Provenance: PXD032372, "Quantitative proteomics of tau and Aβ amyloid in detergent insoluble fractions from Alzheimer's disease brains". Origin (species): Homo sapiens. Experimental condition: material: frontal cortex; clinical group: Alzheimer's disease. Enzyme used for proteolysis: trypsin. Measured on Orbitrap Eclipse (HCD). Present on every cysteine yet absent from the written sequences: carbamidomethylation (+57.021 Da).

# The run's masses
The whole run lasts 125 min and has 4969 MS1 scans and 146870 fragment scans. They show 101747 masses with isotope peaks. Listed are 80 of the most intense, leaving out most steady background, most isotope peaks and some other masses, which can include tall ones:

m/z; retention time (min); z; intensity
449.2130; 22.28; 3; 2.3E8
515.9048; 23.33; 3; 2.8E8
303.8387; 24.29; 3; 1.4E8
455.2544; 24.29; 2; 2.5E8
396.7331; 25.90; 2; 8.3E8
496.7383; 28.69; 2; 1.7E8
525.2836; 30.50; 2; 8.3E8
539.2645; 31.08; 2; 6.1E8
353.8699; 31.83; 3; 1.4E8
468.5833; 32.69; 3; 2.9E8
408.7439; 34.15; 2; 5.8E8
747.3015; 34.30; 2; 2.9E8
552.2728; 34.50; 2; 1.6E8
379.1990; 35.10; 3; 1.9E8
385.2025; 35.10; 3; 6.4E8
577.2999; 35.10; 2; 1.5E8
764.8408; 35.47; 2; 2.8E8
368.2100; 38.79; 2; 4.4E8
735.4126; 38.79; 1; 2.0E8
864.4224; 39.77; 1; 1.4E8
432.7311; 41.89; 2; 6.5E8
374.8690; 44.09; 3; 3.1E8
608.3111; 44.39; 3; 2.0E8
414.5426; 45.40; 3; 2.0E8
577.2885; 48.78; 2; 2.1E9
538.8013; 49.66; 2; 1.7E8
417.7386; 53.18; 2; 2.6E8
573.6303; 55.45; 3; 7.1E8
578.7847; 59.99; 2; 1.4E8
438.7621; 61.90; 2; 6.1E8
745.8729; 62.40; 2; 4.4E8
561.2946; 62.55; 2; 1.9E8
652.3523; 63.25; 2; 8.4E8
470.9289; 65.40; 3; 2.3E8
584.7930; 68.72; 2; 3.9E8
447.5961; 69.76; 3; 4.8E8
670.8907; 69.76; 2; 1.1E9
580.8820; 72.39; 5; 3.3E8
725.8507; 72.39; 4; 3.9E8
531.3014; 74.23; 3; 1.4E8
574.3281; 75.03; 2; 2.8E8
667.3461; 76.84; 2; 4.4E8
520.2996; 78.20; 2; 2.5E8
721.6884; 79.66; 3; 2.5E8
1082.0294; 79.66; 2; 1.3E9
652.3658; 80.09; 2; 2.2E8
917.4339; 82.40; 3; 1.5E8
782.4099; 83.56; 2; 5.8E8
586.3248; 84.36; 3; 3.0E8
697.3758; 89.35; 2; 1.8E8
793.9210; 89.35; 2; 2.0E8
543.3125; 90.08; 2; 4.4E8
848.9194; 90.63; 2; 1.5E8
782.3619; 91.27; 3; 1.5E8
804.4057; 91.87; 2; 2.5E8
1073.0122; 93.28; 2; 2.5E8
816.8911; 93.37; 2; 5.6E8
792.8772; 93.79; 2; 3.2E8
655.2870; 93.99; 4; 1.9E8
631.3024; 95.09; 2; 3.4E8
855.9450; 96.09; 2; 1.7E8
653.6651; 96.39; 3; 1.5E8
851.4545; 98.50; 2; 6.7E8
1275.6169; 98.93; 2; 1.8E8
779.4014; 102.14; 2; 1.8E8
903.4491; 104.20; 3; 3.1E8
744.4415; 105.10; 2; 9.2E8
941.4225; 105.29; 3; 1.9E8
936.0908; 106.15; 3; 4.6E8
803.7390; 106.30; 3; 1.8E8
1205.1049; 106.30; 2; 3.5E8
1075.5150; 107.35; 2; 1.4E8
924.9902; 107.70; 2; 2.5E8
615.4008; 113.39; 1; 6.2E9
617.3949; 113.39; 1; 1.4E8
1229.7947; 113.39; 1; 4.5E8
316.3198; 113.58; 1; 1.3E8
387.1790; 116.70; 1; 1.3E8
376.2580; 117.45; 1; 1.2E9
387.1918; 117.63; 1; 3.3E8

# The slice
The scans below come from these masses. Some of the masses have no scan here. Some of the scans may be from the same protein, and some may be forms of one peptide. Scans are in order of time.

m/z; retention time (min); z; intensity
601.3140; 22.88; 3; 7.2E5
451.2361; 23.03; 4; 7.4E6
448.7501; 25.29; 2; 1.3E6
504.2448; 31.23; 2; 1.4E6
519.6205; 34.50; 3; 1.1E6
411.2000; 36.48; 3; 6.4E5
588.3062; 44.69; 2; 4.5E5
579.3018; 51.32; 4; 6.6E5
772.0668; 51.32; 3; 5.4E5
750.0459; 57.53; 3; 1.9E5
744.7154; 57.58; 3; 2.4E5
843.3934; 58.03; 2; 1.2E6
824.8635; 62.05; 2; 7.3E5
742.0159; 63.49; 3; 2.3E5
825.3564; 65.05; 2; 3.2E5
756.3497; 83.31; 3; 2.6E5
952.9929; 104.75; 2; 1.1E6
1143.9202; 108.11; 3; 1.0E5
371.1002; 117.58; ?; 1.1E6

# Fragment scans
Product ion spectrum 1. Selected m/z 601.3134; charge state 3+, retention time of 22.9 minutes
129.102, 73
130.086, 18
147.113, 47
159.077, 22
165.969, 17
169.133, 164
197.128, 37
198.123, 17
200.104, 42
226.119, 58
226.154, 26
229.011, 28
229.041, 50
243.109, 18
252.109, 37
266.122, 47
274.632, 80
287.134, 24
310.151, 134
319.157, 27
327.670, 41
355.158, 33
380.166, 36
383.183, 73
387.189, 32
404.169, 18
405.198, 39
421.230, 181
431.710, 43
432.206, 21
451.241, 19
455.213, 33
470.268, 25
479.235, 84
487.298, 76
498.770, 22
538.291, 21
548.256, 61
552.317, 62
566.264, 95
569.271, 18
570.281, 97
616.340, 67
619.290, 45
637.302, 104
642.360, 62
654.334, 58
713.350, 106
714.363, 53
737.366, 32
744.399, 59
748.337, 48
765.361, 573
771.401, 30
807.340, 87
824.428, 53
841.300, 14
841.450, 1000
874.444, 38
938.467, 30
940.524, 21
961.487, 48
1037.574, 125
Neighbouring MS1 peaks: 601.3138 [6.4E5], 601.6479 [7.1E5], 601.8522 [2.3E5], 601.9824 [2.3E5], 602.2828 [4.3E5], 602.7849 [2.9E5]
Possible peptides:
#1 HNQVSAQPVPQEPSRK (confidence 99%)
Protein: Catenin delta-2 (CTNND2, Q9UQB3)
Assigned peaks:
129.102  y1-18
130.086  y1-17
147.113  y1
159.077  internal SA
169.133  internal PV-28
197.128  internal PV
198.123  internal QP-28
200.104  internal AQ
226.119  internal QP
243.109  internal NQ
252.109  b2
274.632  b5-18^2
287.134  internal SAQ
310.151  b6-18^2
319.157  b6^2
355.158  internal PQE
380.166  b3
383.183  b7^2
421.230  y7^2
431.710  b8^2
451.241  a4
470.268  y4-17
479.235  b4
487.298  y4
548.256  b5-18
566.264  b5
616.340  y5
619.290  b6-18
637.302  b6
737.366  a7
744.399  y6
748.337  b7-17
765.361  b7
824.428  y7-17
841.450  y7
940.524  y8
961.487  b9
1037.574  y9

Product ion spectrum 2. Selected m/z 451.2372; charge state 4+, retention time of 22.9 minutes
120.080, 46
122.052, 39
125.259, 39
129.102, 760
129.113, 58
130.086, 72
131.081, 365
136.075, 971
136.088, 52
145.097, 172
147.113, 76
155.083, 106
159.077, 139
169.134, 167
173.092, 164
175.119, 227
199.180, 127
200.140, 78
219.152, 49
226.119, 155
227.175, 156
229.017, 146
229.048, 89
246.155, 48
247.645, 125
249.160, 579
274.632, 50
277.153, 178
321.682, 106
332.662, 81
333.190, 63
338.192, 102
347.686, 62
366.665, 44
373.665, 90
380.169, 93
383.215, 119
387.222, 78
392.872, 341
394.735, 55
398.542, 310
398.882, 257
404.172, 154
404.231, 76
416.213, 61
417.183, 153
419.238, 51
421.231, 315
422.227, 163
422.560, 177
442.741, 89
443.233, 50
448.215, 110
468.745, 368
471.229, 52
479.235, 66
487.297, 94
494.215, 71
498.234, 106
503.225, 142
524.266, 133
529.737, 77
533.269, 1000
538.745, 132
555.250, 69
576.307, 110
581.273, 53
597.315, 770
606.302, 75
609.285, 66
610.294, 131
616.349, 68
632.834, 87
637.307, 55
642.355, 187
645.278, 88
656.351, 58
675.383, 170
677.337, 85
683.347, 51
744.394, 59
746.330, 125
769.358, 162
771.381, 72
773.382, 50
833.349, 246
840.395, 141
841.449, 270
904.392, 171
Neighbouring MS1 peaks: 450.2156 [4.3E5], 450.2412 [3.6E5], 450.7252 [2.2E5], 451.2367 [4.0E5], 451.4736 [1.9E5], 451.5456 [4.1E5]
Same neutral mass as scan 1, at another charge and at about the same time. Recurring here: that scan's b4, b6, y1, y4, y5, y6, y7 and y7^2.
Possible peptides:
#1 HNQVSAQPVPQEPSRK (confidence 90%)
Protein: Catenin delta-2 (CTNND2, Q9UQB3)
Assigned peaks:
129.102  y1-18
129.113  immonium R
130.086  y1-17
147.113  y1
274.632  b5-18^2
380.169  b3
421.231  y7^2
479.235  b4
487.297  y4
616.349  y5
637.307  b6
744.394  y6
841.449  y7

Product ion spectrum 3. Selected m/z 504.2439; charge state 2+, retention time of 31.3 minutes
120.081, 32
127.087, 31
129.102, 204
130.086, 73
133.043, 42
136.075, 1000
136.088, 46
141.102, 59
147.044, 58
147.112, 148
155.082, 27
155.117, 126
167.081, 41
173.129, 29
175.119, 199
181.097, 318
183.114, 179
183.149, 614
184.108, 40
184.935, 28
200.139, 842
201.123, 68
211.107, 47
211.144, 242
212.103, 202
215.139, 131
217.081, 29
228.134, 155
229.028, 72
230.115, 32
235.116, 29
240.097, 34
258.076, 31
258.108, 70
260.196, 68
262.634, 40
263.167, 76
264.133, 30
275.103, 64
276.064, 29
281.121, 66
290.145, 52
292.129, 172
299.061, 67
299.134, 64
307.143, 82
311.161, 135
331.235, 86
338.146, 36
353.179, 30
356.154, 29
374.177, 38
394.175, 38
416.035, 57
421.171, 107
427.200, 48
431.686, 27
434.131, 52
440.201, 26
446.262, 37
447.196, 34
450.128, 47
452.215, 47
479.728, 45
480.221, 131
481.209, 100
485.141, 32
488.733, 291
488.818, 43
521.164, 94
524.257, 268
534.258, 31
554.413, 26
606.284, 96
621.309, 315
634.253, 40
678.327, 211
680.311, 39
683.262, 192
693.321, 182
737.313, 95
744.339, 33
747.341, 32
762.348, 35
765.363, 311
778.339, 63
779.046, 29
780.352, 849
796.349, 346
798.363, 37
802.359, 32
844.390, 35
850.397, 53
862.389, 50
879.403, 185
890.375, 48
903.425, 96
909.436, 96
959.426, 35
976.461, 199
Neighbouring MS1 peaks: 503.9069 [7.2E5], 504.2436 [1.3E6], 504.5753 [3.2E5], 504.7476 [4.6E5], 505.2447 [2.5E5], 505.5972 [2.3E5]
Possible peptides:
#1 NLSSCDALK (confidence 99%)
Protein: Catenin delta-2 (CTNND2, Q9UQB3)
Assigned peaks:
129.102  y1-18
130.086  y1-17
133.043  immonium C(cam)
147.112  y1
200.139  a2
211.107  b2-17
228.134  b2
260.196  y2
331.235  y3
434.131  internal SCDA
446.262  y4
450.128  internal SSCD
606.284  y5
693.321  y6
762.348  y7-18
780.352  y7

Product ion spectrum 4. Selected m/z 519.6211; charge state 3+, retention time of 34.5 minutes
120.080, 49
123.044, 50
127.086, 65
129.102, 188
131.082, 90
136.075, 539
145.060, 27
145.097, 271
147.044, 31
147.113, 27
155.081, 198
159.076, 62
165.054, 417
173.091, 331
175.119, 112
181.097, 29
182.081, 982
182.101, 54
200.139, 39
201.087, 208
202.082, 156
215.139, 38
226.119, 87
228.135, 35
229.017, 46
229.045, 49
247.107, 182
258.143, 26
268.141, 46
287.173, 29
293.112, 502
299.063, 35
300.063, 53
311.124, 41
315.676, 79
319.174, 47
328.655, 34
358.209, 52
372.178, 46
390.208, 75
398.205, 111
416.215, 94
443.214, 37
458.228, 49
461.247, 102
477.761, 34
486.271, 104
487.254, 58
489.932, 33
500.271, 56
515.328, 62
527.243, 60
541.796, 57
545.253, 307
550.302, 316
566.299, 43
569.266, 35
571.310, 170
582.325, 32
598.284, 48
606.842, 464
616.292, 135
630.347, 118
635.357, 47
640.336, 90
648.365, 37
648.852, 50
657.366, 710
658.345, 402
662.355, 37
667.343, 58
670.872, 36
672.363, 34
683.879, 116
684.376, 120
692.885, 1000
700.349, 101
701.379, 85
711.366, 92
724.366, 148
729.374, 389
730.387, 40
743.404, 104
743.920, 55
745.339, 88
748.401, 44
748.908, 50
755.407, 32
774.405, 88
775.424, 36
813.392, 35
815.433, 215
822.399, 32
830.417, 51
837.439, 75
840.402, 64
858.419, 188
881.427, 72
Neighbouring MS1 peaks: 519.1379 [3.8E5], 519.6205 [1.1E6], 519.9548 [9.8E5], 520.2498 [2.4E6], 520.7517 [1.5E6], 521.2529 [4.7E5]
Possible peptides:
#1 ATATLQRPGSLAAGSR (confidence 99%)
Protein: Catenin delta-2 (CTNND2, Q9UQB3)
Assigned peaks:
145.097  a2
155.081  b2-18
173.091  b2
175.119  y1
226.119  b3-18
258.143  internal GSL
319.174  y3
390.208  y4
461.247  y5
477.761  y10-17^2
486.271  y10^2
550.302  y11^2
606.842  y12^2
648.852  y13-17^2
657.366  y13^2
683.879  y14-18^2
684.376  y14-17^2
692.885  y14^2
743.404  y15^2
815.433  y9

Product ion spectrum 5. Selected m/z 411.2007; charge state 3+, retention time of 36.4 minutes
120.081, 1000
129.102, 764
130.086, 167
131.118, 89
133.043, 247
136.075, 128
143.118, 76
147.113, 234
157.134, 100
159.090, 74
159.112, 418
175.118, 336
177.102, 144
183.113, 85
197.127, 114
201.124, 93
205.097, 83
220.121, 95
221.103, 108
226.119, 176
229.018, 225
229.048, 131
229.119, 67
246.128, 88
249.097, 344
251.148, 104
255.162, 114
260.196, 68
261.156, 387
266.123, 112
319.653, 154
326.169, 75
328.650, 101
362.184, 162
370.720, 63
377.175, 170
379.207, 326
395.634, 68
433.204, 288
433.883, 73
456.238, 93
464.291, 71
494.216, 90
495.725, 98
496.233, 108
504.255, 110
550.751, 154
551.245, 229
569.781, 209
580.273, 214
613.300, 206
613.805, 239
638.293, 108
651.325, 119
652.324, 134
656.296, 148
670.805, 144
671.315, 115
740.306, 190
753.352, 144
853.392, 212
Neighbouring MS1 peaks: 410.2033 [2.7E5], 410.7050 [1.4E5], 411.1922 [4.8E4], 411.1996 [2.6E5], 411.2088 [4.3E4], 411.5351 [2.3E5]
Possible peptides:
#1 LQHLCFGDNK (confidence 99%)
Protein: Catenin delta-2 (CTNND2, Q9UQB3) (or a close relative)
Assigned peaks:
120.081  immonium F
129.102  y1-18
130.086  y1-17
133.043  immonium C(cam)
147.113  y1
261.156  y2
362.184  b3-17
379.207  b3
433.204  y4
495.725  y8^2
550.751  y9-18^2
551.245  y9-17^2
580.273  y5
652.324  b5
740.306  y6
853.392  y7

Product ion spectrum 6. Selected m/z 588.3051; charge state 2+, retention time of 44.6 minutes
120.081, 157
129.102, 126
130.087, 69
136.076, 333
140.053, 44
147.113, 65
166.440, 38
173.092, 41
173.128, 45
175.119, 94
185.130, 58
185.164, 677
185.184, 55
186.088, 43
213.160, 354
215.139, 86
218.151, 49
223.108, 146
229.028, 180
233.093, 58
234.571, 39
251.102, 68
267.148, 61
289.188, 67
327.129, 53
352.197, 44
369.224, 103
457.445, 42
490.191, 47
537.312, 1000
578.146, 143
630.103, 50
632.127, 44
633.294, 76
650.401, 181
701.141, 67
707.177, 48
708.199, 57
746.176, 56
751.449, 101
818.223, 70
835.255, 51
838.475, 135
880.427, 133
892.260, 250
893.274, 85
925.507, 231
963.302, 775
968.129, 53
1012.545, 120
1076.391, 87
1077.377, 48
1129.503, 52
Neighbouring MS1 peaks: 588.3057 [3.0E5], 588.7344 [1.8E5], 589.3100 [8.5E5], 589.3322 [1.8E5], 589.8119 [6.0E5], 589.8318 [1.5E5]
Possible peptides:
#1 YSSSTLPAPPR (confidence 99%)
Protein: Catenin delta-2 (CTNND2, Q9UQB3)
Assigned peaks:
136.076  immonium Y
175.119  y1
223.108  a2
233.093  b2-18
251.102  b2
352.197  y3-17
369.224  y3
537.312  y5
650.401  y6
751.449  y7
838.475  y8
925.507  y9
1012.545  y10

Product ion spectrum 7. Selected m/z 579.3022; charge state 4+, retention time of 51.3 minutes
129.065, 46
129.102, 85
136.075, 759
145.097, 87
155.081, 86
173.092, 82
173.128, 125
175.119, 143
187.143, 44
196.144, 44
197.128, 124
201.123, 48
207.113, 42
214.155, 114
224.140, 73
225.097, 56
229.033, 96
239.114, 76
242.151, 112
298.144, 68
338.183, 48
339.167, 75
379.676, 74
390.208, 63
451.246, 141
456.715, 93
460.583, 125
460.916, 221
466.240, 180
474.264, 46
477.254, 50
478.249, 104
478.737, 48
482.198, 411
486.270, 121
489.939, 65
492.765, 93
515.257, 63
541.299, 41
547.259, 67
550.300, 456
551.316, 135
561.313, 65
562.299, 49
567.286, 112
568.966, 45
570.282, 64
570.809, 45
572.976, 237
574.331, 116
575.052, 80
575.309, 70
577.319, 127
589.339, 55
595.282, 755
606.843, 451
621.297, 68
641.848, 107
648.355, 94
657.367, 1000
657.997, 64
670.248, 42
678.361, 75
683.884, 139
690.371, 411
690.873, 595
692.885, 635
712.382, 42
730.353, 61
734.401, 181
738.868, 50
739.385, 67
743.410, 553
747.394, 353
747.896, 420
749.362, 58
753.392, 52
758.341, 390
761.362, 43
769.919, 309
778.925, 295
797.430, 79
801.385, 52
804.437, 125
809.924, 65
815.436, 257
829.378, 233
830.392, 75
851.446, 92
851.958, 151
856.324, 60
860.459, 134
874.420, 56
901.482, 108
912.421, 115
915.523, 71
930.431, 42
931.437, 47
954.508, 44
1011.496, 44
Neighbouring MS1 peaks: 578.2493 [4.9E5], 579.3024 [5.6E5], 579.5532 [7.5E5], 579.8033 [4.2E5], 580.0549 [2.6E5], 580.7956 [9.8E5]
Against scan 4, this peptide measures about 757.34 Da heavier. Shared peaks include that scan's y4, y9, y10^2, y11^2, y12^2, y13^2, y14^2 and y15^2. Shifted by that mass: scan 4's b2 to 930.431 (b8 here).
Possible peptides:
#1 HSQELYATATLQRPGSLAAGSR (confidence 99%)
Protein: Catenin delta-2 (CTNND2, Q9UQB3)
Assigned peaks:
129.065  internal AG
136.075  immonium Y
145.097  internal AT-28
155.081  internal PG
173.092  internal AT
173.128  internal SL-28
175.119  y1
201.123  internal SL
214.155  internal LQ-28
225.097  b2
242.151  internal LQ
298.144  b5^2
379.676  b6^2
390.208  y4
456.715  b8-18^2
482.198  b4
486.270  y10^2
541.299  y11-18^2
550.300  y11^2
567.286  a5
574.331  y6
595.282  b5
606.843  y12^2
657.367  y13^2
683.884  y14-18^2
692.885  y14^2
730.353  a6
734.401  y15-18^2
743.410  y15^2
758.341  b6
769.919  y16-18^2
778.925  y16^2
797.430  y9-18
801.385  a7
815.436  y9
829.378  b7
851.446  y17-18^2
860.459  y17^2
912.421  b8-18
930.431  b8
931.437  b8 13C
954.508  y10-17

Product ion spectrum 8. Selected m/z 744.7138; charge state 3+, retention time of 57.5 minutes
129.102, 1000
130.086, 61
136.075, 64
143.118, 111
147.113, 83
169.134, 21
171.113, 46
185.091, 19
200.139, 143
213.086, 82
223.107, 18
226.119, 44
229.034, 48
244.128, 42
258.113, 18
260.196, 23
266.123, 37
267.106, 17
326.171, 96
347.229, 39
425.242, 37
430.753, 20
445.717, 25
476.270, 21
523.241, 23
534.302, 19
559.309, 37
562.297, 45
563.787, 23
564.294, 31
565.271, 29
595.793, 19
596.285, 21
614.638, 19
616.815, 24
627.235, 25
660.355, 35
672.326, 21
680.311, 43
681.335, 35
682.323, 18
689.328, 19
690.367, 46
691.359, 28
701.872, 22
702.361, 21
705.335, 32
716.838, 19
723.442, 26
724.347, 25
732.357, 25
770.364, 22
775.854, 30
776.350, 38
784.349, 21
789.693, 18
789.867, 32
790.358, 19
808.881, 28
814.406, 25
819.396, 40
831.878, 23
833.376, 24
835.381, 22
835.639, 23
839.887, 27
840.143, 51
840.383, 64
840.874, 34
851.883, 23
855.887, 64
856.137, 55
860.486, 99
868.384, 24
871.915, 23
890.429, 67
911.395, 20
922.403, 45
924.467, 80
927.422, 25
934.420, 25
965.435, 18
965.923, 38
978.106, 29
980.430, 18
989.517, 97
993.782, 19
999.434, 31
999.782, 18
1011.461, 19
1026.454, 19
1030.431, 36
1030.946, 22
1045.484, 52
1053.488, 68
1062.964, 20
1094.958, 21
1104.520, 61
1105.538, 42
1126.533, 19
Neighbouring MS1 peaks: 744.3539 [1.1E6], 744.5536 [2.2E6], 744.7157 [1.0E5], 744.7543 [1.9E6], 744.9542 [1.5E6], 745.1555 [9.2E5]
Possible peptides:
#1 KPPGAAPLGAMPVPDQPSSASEK (confidence 60%)
Protein: Catenin delta-2 (CTNND2, Q9UQB3), if the peptide is right
Assigned peaks:
129.102  y1-18
130.086  y1-17
147.113  y1
430.753  b10^2
523.241  y10^2
691.359  b15-18^2
705.335  y7
860.486  b10
1045.484  y10
1126.533  y11-18
Probably co-isolated: VAKPDLVHQEAVDKEESYESSGEHESLTM[+15.9949]ESLK, 5+, precursor 744.35. Ions: b2 171.113, y2 260.196, y3 347.229, y4 476.270, b7 723.442, y8 924.467

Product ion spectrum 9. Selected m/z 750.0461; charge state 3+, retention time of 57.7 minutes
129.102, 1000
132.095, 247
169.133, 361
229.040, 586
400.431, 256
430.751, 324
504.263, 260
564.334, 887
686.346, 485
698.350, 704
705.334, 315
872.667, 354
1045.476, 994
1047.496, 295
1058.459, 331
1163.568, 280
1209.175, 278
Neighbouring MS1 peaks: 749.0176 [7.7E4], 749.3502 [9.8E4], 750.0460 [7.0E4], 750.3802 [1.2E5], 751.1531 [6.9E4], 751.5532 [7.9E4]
Possible peptides:
#1 KPPGAAPLGAM[+15.9949]PVPDQPSSASEK (confidence 60%)
Protein: Catenin delta-2 (CTNND2, Q9UQB3), if the peptide is right
Assigned peaks:
129.102  y1-18
430.751  b10^2
504.263  b11^2
705.334  y7
1045.476  y10

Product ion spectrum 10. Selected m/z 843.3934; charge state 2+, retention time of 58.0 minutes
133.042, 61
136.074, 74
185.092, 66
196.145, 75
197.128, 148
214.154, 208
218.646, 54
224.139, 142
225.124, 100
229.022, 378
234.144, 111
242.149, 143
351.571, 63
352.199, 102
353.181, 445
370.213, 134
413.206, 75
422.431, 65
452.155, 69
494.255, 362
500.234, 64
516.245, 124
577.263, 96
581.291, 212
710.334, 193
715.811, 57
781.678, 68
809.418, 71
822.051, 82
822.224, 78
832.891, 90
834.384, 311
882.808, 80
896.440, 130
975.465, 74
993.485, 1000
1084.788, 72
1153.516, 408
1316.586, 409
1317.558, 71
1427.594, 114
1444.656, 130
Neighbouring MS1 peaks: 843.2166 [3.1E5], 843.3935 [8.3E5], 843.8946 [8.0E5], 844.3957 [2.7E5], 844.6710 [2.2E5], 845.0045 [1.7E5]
Possible peptides:
#1 QLQYCPSVESPYSK (confidence 99%)
Protein: Catenin delta-2 (CTNND2, Q9UQB3)
Assigned peaks:
133.042  immonium C(cam)
136.074  immonium Y
185.092  internal PS
214.154  a2
224.139  b2-18
225.124  b2-17
234.144  y2
242.149  b2
352.199  b3-18
353.181  b3-17
494.255  y4
500.234  internal PSVES
516.245  b4-17
577.263  y10^2
581.291  y5
710.334  y6
834.384  precursor-18^2
896.440  y8
975.465  y9-18
993.485  y9
1153.516  y10
1316.586  y11

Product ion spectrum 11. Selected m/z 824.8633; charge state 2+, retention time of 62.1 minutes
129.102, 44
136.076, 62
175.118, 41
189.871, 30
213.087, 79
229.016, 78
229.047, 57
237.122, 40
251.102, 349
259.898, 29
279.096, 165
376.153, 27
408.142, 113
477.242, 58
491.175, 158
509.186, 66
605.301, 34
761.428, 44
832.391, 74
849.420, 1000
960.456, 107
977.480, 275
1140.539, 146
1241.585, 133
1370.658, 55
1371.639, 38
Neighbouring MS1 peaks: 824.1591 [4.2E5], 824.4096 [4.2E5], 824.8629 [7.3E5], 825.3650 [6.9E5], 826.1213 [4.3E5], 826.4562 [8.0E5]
Possible peptides:
#1 DYETYQPFQNSTR (confidence 99%)
Protein: Catenin delta-2 (CTNND2, Q9UQB3)
Assigned peaks:
136.076  immonium Y
175.118  y1
251.102  a2
279.096  b2
408.142  b3
477.242  y4
491.175  b4-18
509.186  b4
605.301  y5
832.391  y7-17
849.420  y7
960.456  y8-17
977.480  y8
1140.539  y9
1241.585  y10

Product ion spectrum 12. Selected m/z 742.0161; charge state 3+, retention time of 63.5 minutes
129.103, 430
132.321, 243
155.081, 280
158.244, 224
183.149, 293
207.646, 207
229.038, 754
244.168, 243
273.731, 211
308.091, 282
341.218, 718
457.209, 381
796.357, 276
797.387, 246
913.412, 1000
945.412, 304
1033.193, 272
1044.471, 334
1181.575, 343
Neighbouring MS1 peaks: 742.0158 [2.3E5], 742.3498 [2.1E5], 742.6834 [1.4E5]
Possible peptides:
#1 KSQDQWDGVGPLPDCAEPPK (confidence 90%)
Protein: Catenin delta-2 (CTNND2, Q9UQB3)
Assigned peaks:
129.103  y1-18
155.081  internal GP
244.168  y2
341.218  y3
457.209  y8^2
913.412  y8
945.412  b8
1044.471  b9

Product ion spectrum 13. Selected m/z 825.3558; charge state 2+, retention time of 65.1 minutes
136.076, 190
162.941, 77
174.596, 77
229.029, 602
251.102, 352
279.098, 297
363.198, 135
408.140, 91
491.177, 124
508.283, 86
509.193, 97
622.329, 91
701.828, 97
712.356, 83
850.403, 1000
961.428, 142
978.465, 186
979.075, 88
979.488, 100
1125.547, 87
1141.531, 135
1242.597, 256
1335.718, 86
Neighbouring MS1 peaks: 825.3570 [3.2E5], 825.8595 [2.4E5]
Relative to scan 11, the neutral mass is about 0.99 Da heavier. Recurring here: that scan's b2, b3 and b4. Shifted by that mass: scan 11's y7 to 850.403, y8 to 978.465, y9 to 1141.531.
Possible peptides:
#1 DYETYQPFQN[+0.9840]STR (confidence 90%)
#2 DYETYQPFQ[+0.9840]NSTR (confidence 5%)
Protein: Catenin delta-2 (CTNND2, Q9UQB3)
Assigned peaks, assuming the first:
136.076  immonium Y
251.102  a2
279.098  b2
363.198  y3
408.140  b3
491.177  b4-18
509.193  b4
850.403  y7
961.428  y8-17
978.465  y8
1141.531  y9

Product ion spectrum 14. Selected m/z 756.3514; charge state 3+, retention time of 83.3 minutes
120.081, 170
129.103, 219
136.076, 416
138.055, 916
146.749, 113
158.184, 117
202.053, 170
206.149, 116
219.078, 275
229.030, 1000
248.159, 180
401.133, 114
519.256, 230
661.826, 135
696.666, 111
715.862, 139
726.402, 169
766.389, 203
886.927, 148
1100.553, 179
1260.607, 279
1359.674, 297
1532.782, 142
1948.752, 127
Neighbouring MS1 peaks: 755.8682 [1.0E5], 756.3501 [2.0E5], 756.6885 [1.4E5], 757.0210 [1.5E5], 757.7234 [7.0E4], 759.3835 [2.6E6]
Possible peptides:
#1 AM[+15.9949]SDDTVTAVCCTLHEVITK (confidence 90%)
Protein: Catenin delta-2 (CTNND2, Q9UQB3)
Assigned peaks:
129.103  y1-18
219.078  b2
248.159  y2
715.862  y12^2
726.402  y6
766.389  y13^2
1260.607  y10
1359.674  y11

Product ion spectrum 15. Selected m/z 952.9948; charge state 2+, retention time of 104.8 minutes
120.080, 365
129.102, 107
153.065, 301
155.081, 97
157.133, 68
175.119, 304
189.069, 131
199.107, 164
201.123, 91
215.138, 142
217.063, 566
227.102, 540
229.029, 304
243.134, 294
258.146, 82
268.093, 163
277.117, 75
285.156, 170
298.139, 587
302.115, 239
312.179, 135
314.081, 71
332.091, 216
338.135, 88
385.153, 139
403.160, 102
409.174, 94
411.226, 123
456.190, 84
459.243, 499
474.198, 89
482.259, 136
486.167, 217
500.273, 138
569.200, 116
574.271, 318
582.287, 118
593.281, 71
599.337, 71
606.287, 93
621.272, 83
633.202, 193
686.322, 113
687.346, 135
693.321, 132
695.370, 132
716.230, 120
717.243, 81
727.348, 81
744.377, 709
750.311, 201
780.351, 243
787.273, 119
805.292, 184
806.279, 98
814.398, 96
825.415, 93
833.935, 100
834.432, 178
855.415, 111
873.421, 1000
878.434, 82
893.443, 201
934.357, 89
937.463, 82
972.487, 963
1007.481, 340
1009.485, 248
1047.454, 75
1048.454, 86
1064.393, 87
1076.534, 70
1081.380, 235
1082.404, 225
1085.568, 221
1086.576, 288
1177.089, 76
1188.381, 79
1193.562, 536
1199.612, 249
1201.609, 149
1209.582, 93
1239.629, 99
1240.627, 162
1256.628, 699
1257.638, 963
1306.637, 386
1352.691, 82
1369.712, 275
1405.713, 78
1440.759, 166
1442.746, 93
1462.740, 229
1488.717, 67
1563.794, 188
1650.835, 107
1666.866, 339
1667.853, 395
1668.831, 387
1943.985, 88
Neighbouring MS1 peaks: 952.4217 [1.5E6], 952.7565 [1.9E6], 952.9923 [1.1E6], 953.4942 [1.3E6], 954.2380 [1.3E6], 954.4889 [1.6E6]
Compared with scan 3, the neutral mass is about 897.50 Da heavier. The peaks in common include scan 3's y5, y6 and y7.
Possible peptides:
#1 ELVTGVLWNLSSCDALK (confidence 99%)
Protein: Catenin delta-2 (CTNND2, Q9UQB3)
Assigned peaks:
129.102  y1-18
215.138  a2
243.134  b2
482.259  b5-18
500.273  b5
599.337  b6
606.287  y5
693.321  y6
780.351  y7
893.443  y8
1007.481  y9
1193.562  y10
1306.637  y11
1405.713  y12
1462.740  y13
1563.794  y14

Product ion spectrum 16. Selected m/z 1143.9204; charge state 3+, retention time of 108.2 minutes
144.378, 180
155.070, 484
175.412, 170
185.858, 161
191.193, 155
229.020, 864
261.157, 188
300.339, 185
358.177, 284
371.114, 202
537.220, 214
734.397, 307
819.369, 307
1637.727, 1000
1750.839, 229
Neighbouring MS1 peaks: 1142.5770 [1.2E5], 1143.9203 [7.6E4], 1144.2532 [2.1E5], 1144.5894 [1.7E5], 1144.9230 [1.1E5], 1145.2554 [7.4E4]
Possible peptides:
#1 M[+15.9949]PIIQDALAVLTNAVIIPHSGWENSPLQDDR (confidence 60%)
Protein: Catenin delta-2 (CTNND2, Q9UQB3), if the peptide is right
Assigned peaks:
358.177  b3
819.369  y14^2
1637.727  y14
1750.839  y15

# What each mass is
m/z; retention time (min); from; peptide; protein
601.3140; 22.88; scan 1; HNQVSAQPVPQEPSRK; CTNND2
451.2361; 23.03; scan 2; HNQVSAQPVPQEPSRK; CTNND2
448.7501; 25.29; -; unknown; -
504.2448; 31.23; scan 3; NLSSCDALK; CTNND2
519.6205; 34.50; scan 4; ATATLQRPGSLAAGSR; CTNND2
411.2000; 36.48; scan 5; LQHLCFGDNK; CTNND2 (or a close relative)
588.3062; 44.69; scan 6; YSSSTLPAPPR; CTNND2
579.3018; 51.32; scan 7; HSQELYATATLQRPGSLAAGSR; CTNND2
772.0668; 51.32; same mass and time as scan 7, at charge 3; HSQELYATATLQRPGSLAAGSR; CTNND2
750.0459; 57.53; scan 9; KPPGAAPLGAM[+15.9949]PVPDQPSSASEK (uncertain); CTNND2, if the peptide is right
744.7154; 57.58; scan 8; KPPGAAPLGAMPVPDQPSSASEK (uncertain); CTNND2, if the peptide is right
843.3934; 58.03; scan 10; QLQYCPSVESPYSK; CTNND2
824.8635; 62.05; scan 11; DYETYQPFQNSTR; CTNND2
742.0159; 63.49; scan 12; KSQDQWDGVGPLPDCAEPPK; CTNND2
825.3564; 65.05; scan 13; DYETYQPFQN[+0.9840]STR (site uncertain); CTNND2
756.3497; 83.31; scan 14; AM[+15.9949]SDDTVTAVCCTLHEVITK; CTNND2
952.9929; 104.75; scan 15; ELVTGVLWNLSSCDALK; CTNND2
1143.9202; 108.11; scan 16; M[+15.9949]PIIQDALAVLTNAVIIPHSGWENSPLQDDR (uncertain); CTNND2, if the peptide is right
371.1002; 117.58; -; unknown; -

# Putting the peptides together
- Scans 1, 2, 3, 4, 5, 6, 7, 10, 11, 12, 13, 14 and 15: 11 peptides of Catenin delta-2 (CTNND2, Q9UQB3). These scans cover residues 254-264, 375-396, 505-518, 574-583, 655-671, 817-836, 954-973 and 1137-1165 of its 1225 residues. 1 of the peptides could also come from a close relative. Scans 8, 9 and 16 may belong here too.